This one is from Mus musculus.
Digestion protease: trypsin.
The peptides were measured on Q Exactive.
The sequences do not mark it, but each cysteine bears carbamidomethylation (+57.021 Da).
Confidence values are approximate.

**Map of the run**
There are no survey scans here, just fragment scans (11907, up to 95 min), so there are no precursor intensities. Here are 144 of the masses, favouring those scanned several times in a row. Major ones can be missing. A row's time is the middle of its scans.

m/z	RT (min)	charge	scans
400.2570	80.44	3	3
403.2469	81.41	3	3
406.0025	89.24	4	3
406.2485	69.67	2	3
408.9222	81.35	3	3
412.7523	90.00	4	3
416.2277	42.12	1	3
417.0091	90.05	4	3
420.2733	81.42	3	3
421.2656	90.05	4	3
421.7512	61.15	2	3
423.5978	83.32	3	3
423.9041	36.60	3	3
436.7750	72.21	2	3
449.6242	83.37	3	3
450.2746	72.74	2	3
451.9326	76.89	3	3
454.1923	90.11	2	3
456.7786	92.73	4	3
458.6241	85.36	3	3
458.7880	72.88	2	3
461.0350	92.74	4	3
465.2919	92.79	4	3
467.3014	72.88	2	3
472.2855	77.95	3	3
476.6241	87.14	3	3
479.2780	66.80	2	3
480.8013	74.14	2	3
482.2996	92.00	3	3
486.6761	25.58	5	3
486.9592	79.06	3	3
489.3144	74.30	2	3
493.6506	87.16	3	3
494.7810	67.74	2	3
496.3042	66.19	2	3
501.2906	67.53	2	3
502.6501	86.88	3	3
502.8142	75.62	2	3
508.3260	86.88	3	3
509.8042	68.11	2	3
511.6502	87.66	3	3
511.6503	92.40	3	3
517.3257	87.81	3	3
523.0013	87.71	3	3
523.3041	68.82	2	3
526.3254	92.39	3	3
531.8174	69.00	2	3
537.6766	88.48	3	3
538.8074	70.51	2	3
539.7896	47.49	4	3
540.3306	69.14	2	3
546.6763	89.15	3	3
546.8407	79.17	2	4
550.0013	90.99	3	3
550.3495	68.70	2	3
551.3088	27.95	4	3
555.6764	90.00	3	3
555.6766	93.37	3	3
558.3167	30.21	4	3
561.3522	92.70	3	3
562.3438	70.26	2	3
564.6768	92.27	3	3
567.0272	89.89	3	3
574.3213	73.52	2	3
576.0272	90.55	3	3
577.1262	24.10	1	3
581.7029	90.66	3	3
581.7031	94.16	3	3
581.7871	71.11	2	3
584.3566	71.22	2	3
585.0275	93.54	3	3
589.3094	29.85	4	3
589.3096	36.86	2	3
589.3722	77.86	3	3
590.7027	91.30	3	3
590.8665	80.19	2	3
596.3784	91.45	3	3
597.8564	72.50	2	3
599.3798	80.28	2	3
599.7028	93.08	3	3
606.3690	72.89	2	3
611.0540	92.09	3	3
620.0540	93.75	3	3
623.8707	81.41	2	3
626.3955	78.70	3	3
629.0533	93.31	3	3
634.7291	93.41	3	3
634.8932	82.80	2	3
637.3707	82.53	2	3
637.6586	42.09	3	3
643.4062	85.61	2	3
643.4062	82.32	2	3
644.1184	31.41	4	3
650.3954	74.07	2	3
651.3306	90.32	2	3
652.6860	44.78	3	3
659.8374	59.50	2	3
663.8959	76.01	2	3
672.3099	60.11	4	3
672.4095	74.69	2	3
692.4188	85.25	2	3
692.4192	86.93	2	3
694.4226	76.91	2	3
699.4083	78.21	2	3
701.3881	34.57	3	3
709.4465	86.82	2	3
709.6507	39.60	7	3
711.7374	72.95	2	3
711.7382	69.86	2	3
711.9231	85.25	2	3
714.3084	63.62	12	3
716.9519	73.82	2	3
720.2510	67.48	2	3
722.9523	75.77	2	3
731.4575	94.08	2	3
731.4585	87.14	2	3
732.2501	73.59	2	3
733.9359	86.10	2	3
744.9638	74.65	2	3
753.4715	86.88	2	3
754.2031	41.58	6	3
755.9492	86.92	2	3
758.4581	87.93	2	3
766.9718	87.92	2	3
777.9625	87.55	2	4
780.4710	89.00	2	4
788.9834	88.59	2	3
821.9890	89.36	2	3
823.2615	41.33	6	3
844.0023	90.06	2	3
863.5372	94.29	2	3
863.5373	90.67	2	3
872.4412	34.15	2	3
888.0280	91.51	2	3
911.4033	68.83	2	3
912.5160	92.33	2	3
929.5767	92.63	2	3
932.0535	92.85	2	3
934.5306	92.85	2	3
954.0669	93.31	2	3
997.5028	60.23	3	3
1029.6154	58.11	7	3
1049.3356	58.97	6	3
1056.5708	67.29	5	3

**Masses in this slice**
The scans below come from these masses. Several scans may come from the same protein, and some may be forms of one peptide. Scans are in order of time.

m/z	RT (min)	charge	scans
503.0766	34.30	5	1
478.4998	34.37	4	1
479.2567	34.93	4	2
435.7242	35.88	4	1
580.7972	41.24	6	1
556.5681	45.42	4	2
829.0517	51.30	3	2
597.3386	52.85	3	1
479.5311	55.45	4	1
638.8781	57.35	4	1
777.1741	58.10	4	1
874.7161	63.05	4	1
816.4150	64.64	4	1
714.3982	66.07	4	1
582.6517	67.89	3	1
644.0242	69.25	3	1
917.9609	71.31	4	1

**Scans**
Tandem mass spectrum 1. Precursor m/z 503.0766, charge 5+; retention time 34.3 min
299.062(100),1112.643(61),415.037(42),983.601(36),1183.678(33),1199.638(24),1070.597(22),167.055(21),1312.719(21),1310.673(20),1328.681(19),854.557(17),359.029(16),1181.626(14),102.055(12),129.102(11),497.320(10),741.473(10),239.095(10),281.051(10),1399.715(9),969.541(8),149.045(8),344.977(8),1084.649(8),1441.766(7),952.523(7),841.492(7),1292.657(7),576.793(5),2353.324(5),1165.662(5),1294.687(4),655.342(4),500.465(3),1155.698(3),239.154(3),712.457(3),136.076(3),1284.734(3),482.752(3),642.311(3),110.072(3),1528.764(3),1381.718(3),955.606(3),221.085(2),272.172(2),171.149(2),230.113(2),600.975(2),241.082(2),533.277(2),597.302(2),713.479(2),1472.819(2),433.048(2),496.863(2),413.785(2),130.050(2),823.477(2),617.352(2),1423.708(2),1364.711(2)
Putative peptide: RRLTTIIEEAEETQESKPKPR
Match probability: 0.99
Source protein: Epiplakin (Eppk1, Q8R0W0)
Assigned peaks: 102.06 is imm E | 230.11 is int TQ | 272.17 is y2 | 497.32 is y4 | 713.48 is a6 | 741.47 is b6 | 823.48 is y7-H2O | 841.49 is y7 | 854.56 is b7 | 952.52 is y8-NH3 | 955.61 is a8 | 969.54 is y8 | 983.60 is b8 | 1070.60 is y9 | 1084.65 is a9 | 1112.64 is b9 | 1165.66 is b10-H2O | 1181.63 is y10-H2O | 1183.68 is b10 | 1199.64 is y10 | 1284.73 is a11 | 1310.67 is y11-H2O | 1312.72 is b11 | 1328.68 is y11 | 1381.72 is y12-H2O | 1399.72 is y12 | 1441.77 is b12 | 1528.76 is y13

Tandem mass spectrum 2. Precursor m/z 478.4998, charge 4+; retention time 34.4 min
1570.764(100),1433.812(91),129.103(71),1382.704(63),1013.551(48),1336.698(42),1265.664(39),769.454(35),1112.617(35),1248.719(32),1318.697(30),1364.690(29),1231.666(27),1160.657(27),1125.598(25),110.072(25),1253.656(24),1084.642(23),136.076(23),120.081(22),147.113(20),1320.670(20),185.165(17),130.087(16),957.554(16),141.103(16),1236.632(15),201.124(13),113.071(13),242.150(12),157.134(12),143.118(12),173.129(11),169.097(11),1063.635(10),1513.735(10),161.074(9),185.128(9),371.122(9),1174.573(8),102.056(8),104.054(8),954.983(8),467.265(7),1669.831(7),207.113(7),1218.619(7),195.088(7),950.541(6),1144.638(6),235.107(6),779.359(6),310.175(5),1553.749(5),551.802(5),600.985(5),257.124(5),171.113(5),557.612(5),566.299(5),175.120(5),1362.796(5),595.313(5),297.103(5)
Putative peptide: AGLVGMEQSEHLRQVEK
Match probability: 0.90
Source protein: Epiplakin (Eppk1, Q8R0W0)
Assigned peaks: 102.06 is imm E | 104.05 is imm M | 110.07 is imm H | 129.10 is y1-H2O | 130.09 is y1-NH3 | 147.11 is y1 | 242.15 is b3 | 1125.60 is y9 | 1236.63 is y10-NH3 | 1253.66 is y10 | 1364.69 is y11-H2O | 1382.70 is y11 | 1513.74 is y12 | 1553.75 is y13-NH3 | 1570.76 is y13 | 1669.83 is y14

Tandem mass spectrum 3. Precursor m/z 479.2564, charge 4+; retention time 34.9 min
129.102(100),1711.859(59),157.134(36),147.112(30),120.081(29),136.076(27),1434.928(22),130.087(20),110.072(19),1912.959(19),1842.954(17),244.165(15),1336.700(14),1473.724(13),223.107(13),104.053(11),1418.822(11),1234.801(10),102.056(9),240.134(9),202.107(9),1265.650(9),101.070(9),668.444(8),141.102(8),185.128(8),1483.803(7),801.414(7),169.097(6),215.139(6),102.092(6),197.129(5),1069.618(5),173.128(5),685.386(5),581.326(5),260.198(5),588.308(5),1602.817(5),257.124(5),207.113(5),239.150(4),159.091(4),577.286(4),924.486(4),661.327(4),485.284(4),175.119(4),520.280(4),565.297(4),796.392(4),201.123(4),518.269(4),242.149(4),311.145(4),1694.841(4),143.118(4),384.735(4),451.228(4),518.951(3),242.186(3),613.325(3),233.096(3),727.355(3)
Putative peptide: ALQKYEKEKFEEMIK
Match probability: 0.99
Source protein: T-complex protein 1 subunit epsilon (Cct5, P80316)
Assigned peaks: 101.07 is imm Q | 102.06 is imm E | 104.05 is imm M | 120.08 is imm F | 129.10 is y1-H2O | 130.09 is y1-NH3 | 136.08 is imm Y | 147.11 is y1 | 157.13 is a2 | 185.13 is b2 | 242.19 is y2-H2O | 260.20 is y2 | 518.27 is y8-H2O²⁺ | 520.28 is y4 | 796.39 is y6 | 801.41 is y12²⁺ | 924.49 is y7 | 1473.72 is y11 | 1711.86 is y13-H2O | 1842.95 is y14

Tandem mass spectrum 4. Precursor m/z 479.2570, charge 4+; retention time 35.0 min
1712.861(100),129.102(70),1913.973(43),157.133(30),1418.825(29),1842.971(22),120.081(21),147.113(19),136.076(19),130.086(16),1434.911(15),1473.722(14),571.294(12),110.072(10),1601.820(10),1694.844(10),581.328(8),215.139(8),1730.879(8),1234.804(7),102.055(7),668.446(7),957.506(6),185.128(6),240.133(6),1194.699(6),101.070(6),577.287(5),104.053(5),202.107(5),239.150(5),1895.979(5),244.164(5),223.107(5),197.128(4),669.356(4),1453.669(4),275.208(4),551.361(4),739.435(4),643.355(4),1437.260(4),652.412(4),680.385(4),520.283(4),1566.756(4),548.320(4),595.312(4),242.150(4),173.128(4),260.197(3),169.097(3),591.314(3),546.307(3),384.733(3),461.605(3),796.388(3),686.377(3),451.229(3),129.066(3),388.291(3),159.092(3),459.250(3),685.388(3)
Same precursor as scan 3 and at about the same time. The peaks in common include that scan's b2, y1, y2, y4, y6, y11 and y14.
Putative peptide: ALQKYEKEKFEEMIK
Match probability: 0.99
Source protein: T-complex protein 1 subunit epsilon (Cct5, P80316)
Assigned peaks: 101.07 is imm Q | 102.06 is imm E | 104.05 is imm M | 120.08 is imm F | 129.10 is y1-H2O | 130.09 is y1-NH3 | 136.08 is imm Y | 147.11 is y1 | 157.13 is a2 | 185.13 is b2 | 242.15 is int LQ | 260.20 is y2 | 520.28 is y4 | 591.31 is y9²⁺ | 796.39 is y6 | 957.51 is parent²⁺ | 1473.72 is y11 | 1601.82 is y12 | 1712.86 is y13-NH3 | 1842.97 is y14

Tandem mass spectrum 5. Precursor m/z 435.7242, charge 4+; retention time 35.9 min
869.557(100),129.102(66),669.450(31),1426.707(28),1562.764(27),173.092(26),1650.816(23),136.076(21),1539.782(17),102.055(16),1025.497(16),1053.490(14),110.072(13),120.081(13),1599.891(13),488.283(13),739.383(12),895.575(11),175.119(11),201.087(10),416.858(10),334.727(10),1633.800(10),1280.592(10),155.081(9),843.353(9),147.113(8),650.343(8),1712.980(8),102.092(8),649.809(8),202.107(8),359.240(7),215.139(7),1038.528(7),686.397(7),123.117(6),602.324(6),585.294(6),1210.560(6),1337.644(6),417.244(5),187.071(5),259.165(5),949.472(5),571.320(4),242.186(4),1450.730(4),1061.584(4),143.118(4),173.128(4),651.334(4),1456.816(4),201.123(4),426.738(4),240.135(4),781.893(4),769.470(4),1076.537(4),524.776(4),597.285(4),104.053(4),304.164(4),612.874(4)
Putative peptide: AEIKEMGEIHRELNA
Match probability: 0.99
Source protein: Epithelial cell adhesion molecule (Epcam, Q99JW5)
Assigned peaks: 102.06 is imm E | 104.05 is imm M | 110.07 is imm H | 173.09 is a2 | 187.07 is y2-NH3 | 201.09 is b2 | 426.74 is y7²⁺ | 585.29 is y10²⁺ | 602.32 is y5 | 649.81 is y11²⁺ | 739.38 is y6 | 1038.53 is y9 | 1280.59 is y11-H2O | 1426.71 is y12 | 1539.78 is y13 | 1633.80 is b14-NH3 | 1650.82 is b14

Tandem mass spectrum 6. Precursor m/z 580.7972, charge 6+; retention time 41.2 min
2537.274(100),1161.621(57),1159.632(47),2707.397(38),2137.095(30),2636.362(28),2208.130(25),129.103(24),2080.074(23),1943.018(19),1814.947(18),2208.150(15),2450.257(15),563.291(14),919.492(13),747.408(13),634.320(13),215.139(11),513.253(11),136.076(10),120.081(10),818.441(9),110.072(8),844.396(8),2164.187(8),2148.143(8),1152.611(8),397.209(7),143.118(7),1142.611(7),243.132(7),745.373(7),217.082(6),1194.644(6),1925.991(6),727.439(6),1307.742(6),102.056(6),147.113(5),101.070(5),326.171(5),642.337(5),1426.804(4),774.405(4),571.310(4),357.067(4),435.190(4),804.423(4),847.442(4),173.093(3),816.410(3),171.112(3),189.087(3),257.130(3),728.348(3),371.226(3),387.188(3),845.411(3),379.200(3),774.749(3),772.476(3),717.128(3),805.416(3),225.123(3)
Putative peptide: NNRQPYAVSELAGHQTSAESWGTGRAVARIPR
Match probability: 0.90
Source protein: Large ribosomal subunit protein uL4 (Rpl4, Q9D8E6)
Assigned peaks: 101.07 is imm Q | 102.06 is imm E | 110.07 is imm H | 136.08 is imm Y | 143.12 is int AV-CO | 171.11 is int AV | 189.09 is int TS | 217.08 is int SE | 257.13 is b4²⁺ | 387.19 is b6²⁺ | 513.25 is b4 | 774.41 is y22³⁺ | 816.41 is a7 | 844.40 is b7 | 1426.80 is y13 | 1814.95 is y17 | 1925.99 is y18-NH3 | 1943.02 is y18 | 2080.07 is y19 | 2137.10 is y20 | 2208.13 is y21 | 2450.26 is y23 | 2537.27 is y24 | 2636.36 is y25 | 2707.40 is y26
Probable second peptide in the scan: EITALAPSTMK/2 at m/z 581.31, with 147.11 is y1 | 243.13 is b2 | 379.20 is y3 | 634.32 is y6 | 747.41 is y7 | 818.44 is y8 | 919.49 is y9

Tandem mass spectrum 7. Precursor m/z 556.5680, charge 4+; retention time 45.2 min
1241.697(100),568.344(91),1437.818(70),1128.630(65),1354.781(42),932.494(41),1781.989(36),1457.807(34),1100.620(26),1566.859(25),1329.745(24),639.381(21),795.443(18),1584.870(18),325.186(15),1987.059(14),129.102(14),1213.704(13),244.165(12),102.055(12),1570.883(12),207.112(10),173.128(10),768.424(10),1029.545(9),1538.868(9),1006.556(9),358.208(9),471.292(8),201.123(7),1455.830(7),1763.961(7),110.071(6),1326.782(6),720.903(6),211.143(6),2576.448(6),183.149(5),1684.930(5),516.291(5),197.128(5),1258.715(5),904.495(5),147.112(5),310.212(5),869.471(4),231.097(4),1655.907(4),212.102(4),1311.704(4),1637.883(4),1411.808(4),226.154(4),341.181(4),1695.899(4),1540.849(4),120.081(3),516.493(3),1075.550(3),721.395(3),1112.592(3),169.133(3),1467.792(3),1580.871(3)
Putative peptide: [Acetyl]-KPSKKPKRDSSSLSSPLNPK
Match probability: 0.50
Next best: K[Acetyl]PSKKPKRDSSSLSSPLNPK, 0.20; KPSK[Acetyl]KPKRDSSSLSSPLNPK, 0.05; KPSKKPK[Acetyl]RDSSSLSSPLNPK, 0.05
Source protein: Tyrosine-protein kinase BAZ1B (Baz1b, Q9Z277)
Assigned peaks, taking the likeliest candidate: 129.10 is y1-H2O | 147.11 is y1 | 226.15 is y2-H2O | 244.17 is y2 | 341.18 is y3-NH3 | 358.21 is y3 | 471.29 is y4 | 568.34 is y5 | 1637.88 is b15-H2O | 1655.91 is b15

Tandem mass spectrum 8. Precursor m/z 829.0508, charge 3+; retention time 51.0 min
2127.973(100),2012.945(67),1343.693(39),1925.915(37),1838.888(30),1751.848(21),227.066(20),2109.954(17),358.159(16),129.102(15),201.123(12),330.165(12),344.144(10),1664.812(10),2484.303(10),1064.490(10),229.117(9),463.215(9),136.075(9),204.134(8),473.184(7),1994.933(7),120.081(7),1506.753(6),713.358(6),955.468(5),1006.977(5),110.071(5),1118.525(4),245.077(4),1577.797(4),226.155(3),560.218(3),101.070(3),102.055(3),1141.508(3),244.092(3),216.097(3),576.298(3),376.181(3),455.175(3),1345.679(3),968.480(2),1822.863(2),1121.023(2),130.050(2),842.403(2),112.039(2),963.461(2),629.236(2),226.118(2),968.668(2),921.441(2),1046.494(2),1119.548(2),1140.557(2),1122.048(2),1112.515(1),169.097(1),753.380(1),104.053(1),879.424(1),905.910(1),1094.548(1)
Putative peptide: [Acetyl]-SDLDSSSSSAYPKYLEHLSGDGK
Match probability: 0.99
Source protein: ATP-dependent 6-phosphofructokinase, platelet type (Pfkp, Q9WUA3)
Assigned peaks: 102.06 is a1 | 110.07 is imm H | 129.10 is y1-H2O | 130.05 is b1 | 136.08 is imm Y | 201.12 is int LS | 204.13 is y2 | 226.16 is int PK | 227.07 is b2-H2O | 229.12 is int DL | 245.08 is b2 | 330.17 is a3 | 344.14 is int DLD | 358.16 is b3 | 376.18 is y4 | 455.18 is b4-H2O | 463.22 is y5 | 473.18 is b4 | 560.22 is b5 | 576.30 is y6 | 629.24 is b6-H2O | 713.36 is y7 | 842.40 is y8 | 955.47 is y9 | 963.46 is y18²⁺ | 1006.98 is y19²⁺ | 1064.49 is y20²⁺ | 1112.52 is y21-NH3²⁺ | 1121.02 is y21²⁺ | 1141.51 is b21²⁺ | 1343.69 is y12 | 1506.75 is y13 | 1577.80 is y14 | 1664.81 is y15 | 1751.85 is y16 | 1838.89 is y17 | 1925.92 is y18 | 1994.93 is y19-H2O | 2012.95 is y19 | 2109.95 is b19 | 2127.97 is y20

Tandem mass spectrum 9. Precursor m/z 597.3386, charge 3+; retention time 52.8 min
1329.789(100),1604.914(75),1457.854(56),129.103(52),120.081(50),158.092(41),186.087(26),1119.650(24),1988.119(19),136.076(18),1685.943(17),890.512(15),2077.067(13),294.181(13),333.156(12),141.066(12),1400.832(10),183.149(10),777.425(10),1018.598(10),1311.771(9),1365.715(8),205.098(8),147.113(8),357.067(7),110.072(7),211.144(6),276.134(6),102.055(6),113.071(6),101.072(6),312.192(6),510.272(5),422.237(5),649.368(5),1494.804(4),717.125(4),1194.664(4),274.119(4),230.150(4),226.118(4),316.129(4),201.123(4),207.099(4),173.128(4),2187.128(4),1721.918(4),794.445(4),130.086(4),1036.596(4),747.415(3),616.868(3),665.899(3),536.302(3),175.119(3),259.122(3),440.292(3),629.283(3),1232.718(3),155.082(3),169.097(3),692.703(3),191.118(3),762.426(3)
Putative peptide: NAFGAPLTKLQNIQFK
Match probability: 0.99
Source protein: Short-chain specific acyl-CoA dehydrogenase, mitochondrial (Acads, Q07417)
Assigned peaks: 101.07 is imm Q | 120.08 is imm F | 129.10 is y1-H2O | 130.09 is y1-NH3 | 147.11 is y1 | 158.09 is a2 | 169.10 is int AP | 183.15 is int PL-CO | 186.09 is b2 | 205.10 is int FG | 211.14 is int PL | 226.12 is int GAP | 230.15 is int TK | 276.13 is int QF | 294.18 is y2 | 312.19 is int PLT | 316.13 is b3-NH3 | 333.16 is b3 | 422.24 is y3 | 616.87 is y10²⁺ | 649.37 is y5 | 777.43 is y6 | 794.45 is y14-NH3²⁺ | 890.51 is y7 | 1018.60 is y8 | 1119.65 is y9 | 1311.77 is y11-H2O | 1329.79 is y11 | 1400.83 is y12 | 1457.85 is y13 | 1604.91 is y14

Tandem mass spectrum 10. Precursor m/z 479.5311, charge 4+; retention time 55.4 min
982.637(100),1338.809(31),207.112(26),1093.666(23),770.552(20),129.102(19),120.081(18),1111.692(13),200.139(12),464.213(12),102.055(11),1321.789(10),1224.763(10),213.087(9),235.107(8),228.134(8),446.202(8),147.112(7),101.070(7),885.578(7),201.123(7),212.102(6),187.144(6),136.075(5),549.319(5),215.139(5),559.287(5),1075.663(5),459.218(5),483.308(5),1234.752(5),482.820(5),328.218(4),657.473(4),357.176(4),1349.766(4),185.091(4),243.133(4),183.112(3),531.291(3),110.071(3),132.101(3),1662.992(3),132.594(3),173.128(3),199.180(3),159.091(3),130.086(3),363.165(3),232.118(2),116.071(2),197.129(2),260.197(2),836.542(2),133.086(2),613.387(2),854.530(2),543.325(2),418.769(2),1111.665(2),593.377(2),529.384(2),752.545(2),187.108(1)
Putative peptide: SFQTINIEPDIKRLLK
Match probability: 0.99
Source protein: Glutathione peroxidase 2 (Gpx2, Q9JHC0)
Assigned peaks: 101.07 is imm Q | 102.06 is imm E | 120.08 is imm F | 129.10 is y1-H2O | 130.09 is y1-NH3 | 147.11 is y1 | 185.09 is int PD-CO | 187.14 is y3²⁺ | 197.13 is int TI-H2O | 200.14 is int IN-CO | 207.11 is a2 | 213.09 is int PD | 215.14 is int TI | 228.13 is int IN | 235.11 is b2 | 243.13 is int IE | 260.20 is y2 | 328.22 is y8³⁺ | 357.18 is int NIE | 363.17 is b3 | 446.20 is b4-H2O | 464.21 is b4 | 482.82 is y8-H2O²⁺ | 483.31 is y8-NH3²⁺ | 529.38 is y4 | 559.29 is b5-H2O | 657.47 is y5 | 770.55 is y6 | 885.58 is y7 | 982.64 is y8 | 1093.67 is y9-H2O | 1111.69 is y9 | 1224.76 is y10 | 1321.79 is y11-NH3 | 1338.81 is y11 | 1662.99 is y14-H2O

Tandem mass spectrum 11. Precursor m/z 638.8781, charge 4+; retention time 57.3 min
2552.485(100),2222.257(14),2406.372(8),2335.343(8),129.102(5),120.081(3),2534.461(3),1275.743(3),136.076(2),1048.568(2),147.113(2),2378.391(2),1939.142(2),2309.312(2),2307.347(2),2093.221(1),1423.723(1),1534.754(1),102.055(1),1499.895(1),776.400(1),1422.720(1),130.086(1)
Putative peptide: RSTITSREIQTAVRLLLPGELAK
Match probability: 0.90
Source protein: Histone H2B type 1-C/E/G (H2bc4, Q6ZWY9) (or a close relative)
Assigned peaks: 102.06 is imm E | 129.10 is y1-H2O | 130.09 is y1-NH3 | 147.11 is y1 | 1939.14 is b17 | 2093.22 is b19 | 2222.26 is b20 | 2307.35 is a21 | 2335.34 is b21 | 2378.39 is y22-H2O | 2406.37 is b22 | 2552.49 is parent

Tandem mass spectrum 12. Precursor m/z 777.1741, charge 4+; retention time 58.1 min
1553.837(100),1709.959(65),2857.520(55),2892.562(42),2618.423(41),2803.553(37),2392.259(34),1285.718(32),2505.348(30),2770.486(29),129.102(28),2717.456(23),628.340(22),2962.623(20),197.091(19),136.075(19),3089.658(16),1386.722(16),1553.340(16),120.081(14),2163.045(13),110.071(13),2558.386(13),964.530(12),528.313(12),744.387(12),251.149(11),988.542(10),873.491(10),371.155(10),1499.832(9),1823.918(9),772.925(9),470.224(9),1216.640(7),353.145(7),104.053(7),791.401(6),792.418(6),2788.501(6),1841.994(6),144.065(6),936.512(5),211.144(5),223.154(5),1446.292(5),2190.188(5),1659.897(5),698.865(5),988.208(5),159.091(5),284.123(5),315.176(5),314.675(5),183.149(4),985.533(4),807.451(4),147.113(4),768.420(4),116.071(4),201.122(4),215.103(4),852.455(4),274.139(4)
Putative peptide: [Acetyl]-TASSVLLHTGQKMPLIGLGTWKSEPGQVK
Match probability: 0.90
Source protein: Aldo-keto reductase family 1 member A1 (Akr1a1, Q9JII6)
Assigned peaks: 104.05 is imm M | 110.07 is imm H | 116.07 is a1 | 129.10 is y1-H2O | 144.07 is b1 | 147.11 is y1 | 159.09 is imm W | 183.15 is int PL-CO | 197.09 is b2-H2O | 211.14 is int PL | 215.10 is b2 | 223.15 is int LH-CO | 251.15 is int LH | 274.14 is a3 | 284.12 is b3-H2O | 371.16 is b4-H2O | 470.22 is b5-H2O | 528.31 is y5 | 698.87 is b13²⁺ | 744.39 is y7 | 772.93 is parent-NH3⁴⁺ | 873.49 is y24³⁺ | 936.51 is b18-H2O²⁺ | 964.53 is y27³⁺ | 988.21 is y28³⁺ | 988.54 is y28³⁺ iso1 | 1216.64 is y11 | 1386.72 is y13 | 1446.29 is y27²⁺ | 1499.83 is y14 | 1553.34 is parent²⁺ | 1709.96 is y16 | 2392.26 is y22 | 2505.35 is y23 | 2618.42 is y24 | 2962.62 is y28

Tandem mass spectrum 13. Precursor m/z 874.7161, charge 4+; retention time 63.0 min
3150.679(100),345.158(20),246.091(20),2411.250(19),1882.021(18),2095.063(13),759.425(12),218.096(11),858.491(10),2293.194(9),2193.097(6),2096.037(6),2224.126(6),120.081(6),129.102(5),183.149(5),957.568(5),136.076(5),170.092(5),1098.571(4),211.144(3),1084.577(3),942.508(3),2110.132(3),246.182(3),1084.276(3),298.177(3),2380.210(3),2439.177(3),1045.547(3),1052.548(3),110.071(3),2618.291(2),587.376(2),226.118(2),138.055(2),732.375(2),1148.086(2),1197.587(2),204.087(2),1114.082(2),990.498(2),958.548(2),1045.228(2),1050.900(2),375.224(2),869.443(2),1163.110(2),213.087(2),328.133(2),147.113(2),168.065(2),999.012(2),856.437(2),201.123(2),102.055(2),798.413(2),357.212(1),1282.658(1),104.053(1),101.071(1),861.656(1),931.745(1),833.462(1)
Putative peptide: NMVPQQALVIRNGEKMSINAEDVVVGDLVEVK isolated at M+1
Match probability: 0.80
Next best: NMVPQQALVIRN[Deamidated]GEKMSINAEDVVVGDLVEVK, 0.10
Source protein: Sodium/potassium-transporting ATPase subunit alpha-1 (Atp1a1, Q8VDN2)
Assigned peaks, taking the likeliest candidate: 101.07 is imm Q | 102.06 is imm E | 104.05 is imm M | 129.10 is y1-H2O | 147.11 is y1 | 201.12 is int SI | 218.10 is a2 | 226.12 is int PQ | 246.09 is b2 | 246.18 is y2 | 328.13 is b3-NH3 | 345.16 is b3 | 357.21 is y3-H2O | 375.22 is y3 | 587.38 is y5 | 759.43 is y7 | 858.49 is y8 | 957.57 is y9 | 1050.90 is y29³⁺ | 3150.68 is y29

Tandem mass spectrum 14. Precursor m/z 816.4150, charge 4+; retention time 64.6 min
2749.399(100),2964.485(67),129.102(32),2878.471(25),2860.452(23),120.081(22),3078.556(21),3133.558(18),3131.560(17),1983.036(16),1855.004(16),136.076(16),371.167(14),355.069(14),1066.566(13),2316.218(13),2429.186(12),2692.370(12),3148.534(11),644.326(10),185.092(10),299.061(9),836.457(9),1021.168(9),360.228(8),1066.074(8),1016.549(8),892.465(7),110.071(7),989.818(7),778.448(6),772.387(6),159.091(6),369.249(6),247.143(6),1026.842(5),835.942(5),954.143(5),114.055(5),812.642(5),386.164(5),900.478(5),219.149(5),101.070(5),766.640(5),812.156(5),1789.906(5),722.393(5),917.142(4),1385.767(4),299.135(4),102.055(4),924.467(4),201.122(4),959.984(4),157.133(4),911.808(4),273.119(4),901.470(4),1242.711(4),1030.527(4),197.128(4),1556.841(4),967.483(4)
Putative peptide: [Acetyl]-AANSQGNFDGKFEALDLAELTKKQPWWR
Match probability: 0.99
Source protein: FUN14 domain-containing protein 2 (Fundc2, Q9D6K8)
Assigned peaks: 101.07 is imm Q | 102.06 is imm E | 114.06 is b1 | 120.08 is imm F | 159.09 is imm W | 185.09 is b2 | 273.12 is int ANS | 299.14 is b3 | 386.16 is b4 | 644.33 is y4 | 772.39 is y5 | 778.45 is y12²⁺ | 812.16 is parent-NH3⁴⁺ | 835.94 is y13²⁺ | 900.48 is y6 | 917.14 is y23³⁺ | 1026.84 is y26³⁺ | 1066.07 is y17²⁺ | 1242.71 is y9 | 1855.00 is y15 | 2316.22 is y19 | 2692.37 is y22 | 2749.40 is y23 | 2860.45 is y24-NH3 | 2964.49 is y25 | 3078.56 is y26 | 3131.56 is y27-H2O

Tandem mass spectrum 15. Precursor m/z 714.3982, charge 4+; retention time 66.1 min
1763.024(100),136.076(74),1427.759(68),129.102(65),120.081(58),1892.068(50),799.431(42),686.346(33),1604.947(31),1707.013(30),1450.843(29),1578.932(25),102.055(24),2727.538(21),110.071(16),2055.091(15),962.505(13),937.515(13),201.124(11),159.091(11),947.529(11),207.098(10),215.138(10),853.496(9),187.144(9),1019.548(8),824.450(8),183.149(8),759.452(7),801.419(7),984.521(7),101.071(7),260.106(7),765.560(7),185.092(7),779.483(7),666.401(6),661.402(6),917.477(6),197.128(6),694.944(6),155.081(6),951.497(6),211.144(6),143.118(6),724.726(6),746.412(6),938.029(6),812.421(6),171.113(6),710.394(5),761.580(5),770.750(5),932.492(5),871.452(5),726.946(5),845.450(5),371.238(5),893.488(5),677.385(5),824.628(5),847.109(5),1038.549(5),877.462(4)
Putative peptide: DARITEIYEGTSEIQRLVIAGHLLR isolated at M+1
Match probability: 0.90
Source protein: Short-chain specific acyl-CoA dehydrogenase, mitochondrial (Acads, Q07417)
Assigned peaks: 101.07 is imm Q | 102.06 is imm E | 110.07 is imm H | 136.08 is imm Y | 371.24 is int RIT | 666.40 is y6 | 686.35 is b6 | 694.94 is y12²⁺ | 779.48 is y7 | 799.43 is b7 | 853.50 is y15²⁺ | 938.03 is y17-NH3²⁺ | 962.51 is b8 | 1019.55 is y18-NH3²⁺ | 1604.95 is y14 | 1763.02 is y16 | 1892.07 is y17

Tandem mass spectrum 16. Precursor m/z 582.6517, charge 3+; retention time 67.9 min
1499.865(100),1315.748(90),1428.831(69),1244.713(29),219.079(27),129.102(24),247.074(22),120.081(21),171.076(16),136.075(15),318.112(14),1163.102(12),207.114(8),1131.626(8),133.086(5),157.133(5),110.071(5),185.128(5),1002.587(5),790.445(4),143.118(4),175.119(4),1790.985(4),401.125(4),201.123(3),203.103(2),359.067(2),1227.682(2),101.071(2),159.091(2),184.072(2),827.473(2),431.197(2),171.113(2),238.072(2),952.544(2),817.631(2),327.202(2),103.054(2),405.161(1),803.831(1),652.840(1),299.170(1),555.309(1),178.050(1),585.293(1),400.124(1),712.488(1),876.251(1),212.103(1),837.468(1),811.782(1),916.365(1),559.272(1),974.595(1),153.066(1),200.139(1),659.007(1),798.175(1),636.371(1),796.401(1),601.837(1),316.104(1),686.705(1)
Putative peptide: DMALALESARLLTWR
Match probability: 0.99
Source protein: Short-chain specific acyl-CoA dehydrogenase, mitochondrial (Acads, Q07417)
Assigned peaks: 157.13 is int AL-CO | 159.09 is imm W | 175.12 is y1 | 185.13 is int AL | 219.08 is a2 | 247.07 is b2 | 318.11 is b3 | 431.20 is b4 | 1002.59 is y8 | 1131.63 is y9 | 1227.68 is y10-NH3 | 1244.71 is y10 | 1315.75 is y11 | 1428.83 is y12 | 1499.87 is y13

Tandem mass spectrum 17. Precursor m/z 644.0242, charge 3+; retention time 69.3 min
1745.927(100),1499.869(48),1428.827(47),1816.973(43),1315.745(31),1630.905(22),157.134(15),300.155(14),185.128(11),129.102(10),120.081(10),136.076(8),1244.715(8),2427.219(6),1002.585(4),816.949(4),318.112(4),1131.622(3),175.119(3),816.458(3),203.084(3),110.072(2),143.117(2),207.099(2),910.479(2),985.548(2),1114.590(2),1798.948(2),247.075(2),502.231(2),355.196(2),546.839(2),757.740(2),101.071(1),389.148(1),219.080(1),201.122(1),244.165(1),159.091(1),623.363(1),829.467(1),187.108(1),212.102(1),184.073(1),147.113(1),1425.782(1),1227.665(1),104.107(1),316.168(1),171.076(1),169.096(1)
Compared with scan 16, this peptide measures about 184.12 Da heavier. Recurring here: that scan's y1, y8, y9, y10, y11, y12 and y13. Shifted by that mass: that scan's b3 to 502.23 (b5 here).
Putative peptide: LADMALALESARLLTWR
Match probability: 0.99
Source protein: Short-chain specific acyl-CoA dehydrogenase, mitochondrial (Acads, Q07417)
Assigned peaks: 157.13 is a2 | 159.09 is imm W | 175.12 is y1 | 185.13 is b2 | 203.08 is int MA | 219.08 is int DM-CO | 247.08 is int DM | 300.16 is b3 | 316.17 is int MAL | 318.11 is int ADM | 389.15 is int ADMA | 502.23 is b5 | 985.55 is y8-NH3 | 1002.59 is y8 | 1114.59 is y9-NH3 | 1131.62 is y9 | 1244.72 is y10 | 1315.75 is y11 | 1428.83 is y12 | 1499.87 is y13 | 1630.91 is y14 | 1745.93 is y15 | 1798.95 is y16-H2O | 1816.97 is y16

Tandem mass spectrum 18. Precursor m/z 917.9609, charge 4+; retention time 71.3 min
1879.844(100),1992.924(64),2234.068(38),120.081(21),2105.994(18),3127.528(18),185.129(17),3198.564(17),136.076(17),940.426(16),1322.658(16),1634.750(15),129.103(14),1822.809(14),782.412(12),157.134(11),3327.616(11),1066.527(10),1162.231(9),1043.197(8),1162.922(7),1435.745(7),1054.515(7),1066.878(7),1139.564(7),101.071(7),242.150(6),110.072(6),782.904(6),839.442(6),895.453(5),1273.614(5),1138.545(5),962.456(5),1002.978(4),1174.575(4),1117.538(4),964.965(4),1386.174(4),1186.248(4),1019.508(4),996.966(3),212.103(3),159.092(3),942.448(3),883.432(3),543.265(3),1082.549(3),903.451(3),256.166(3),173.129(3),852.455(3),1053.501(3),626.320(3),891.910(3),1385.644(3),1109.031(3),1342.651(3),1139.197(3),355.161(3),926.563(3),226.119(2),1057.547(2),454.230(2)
Putative peptide: LAASEAATAISHQAIQILGGMGYVTEMPAERYYR
Match probability: 0.90
Source protein: Short-chain specific acyl-CoA dehydrogenase, mitochondrial (Acads, Q07417)
Assigned peaks: 101.07 is imm Q | 110.07 is imm H | 136.08 is imm Y | 157.13 is a2 | 185.13 is b2 | 242.15 is int IQ | 256.17 is b3 | 454.23 is b5-H2O | 543.27 is y8²⁺ | 626.32 is b13²⁺ | 782.41 is b16²⁺ | 940.43 is y16²⁺ | 996.97 is y17²⁺ | 1053.50 is y18²⁺ | 1066.53 is y29³⁺ | 1109.03 is y19-NH3²⁺ | 1117.54 is y19²⁺ | 1138.55 is y31³⁺ | 1162.23 is y32³⁺ | 1273.61 is y22²⁺ | 1322.66 is b14 | 1435.75 is b15 | 1634.75 is y13 | 1822.81 is y15 | 1879.84 is y16 | 1992.92 is y17 | 2105.99 is y18 | 2234.07 is y19

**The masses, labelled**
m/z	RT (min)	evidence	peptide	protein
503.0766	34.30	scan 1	RRLTTIIEEAEETQESKPKPR	Eppk1
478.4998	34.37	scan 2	AGLVGMEQSEHLRQVEK	Eppk1
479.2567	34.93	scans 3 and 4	ALQKYEKEKFEEMIK	Cct5
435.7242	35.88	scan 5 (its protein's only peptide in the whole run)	AEIKEMGEIHRELNA	Epcam (rests on one peptide)
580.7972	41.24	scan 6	NNRQPYAVSELAGHQTSAESWGTGRAVARIPR	Rpl4
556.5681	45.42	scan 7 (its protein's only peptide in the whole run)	[Acetyl]-KPSKKPKRDSSSLSSPLNPK (site uncertain)	Baz1b (rests on one peptide)
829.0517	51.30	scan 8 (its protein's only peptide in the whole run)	[Acetyl]-SDLDSSSSSAYPKYLEHLSGDGK	Pfkp (rests on one peptide)
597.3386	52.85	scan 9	NAFGAPLTKLQNIQFK	Acads
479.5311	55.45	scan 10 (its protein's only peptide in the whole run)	SFQTINIEPDIKRLLK	Gpx2 (rests on one peptide)
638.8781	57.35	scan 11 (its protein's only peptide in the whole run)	RSTITSREIQTAVRLLLPGELAK	H2bc4 (or a close relative) (rests on one peptide)
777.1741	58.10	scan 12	[Acetyl]-TASSVLLHTGQKMPLIGLGTWKSEPGQVK	Akr1a1
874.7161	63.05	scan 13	NMVPQQALVIRNGEKMSINAEDVVVGDLVEVK isolated at M+1 (uncertain)	Atp1a1
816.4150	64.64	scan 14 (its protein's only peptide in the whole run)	[Acetyl]-AANSQGNFDGKFEALDLAELTKKQPWWR	Fundc2 (rests on one peptide)
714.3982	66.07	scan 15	DARITEIYEGTSEIQRLVIAGHLLR isolated at M+1	Acads
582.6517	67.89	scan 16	DMALALESARLLTWR	Acads
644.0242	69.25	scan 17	LADMALALESARLLTWR	Acads
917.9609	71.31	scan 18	LAASEAATAISHQAIQILGGMGYVTEMPAERYYR	Acads

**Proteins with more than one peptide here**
- Scans 1 and 2: 2 peptides of Epiplakin (Eppk1, Q8R0W0). These scans cover residues 1314-1330 and 2569-2589 of its 6548 residues.
- Scans 9, 15, 16, 17 and 18: 5 peptides of Short-chain specific acyl-CoA dehydrogenase, mitochondrial (Acads, Q07417). These scans cover residues 298-330 and 350-408 of its 412 residues.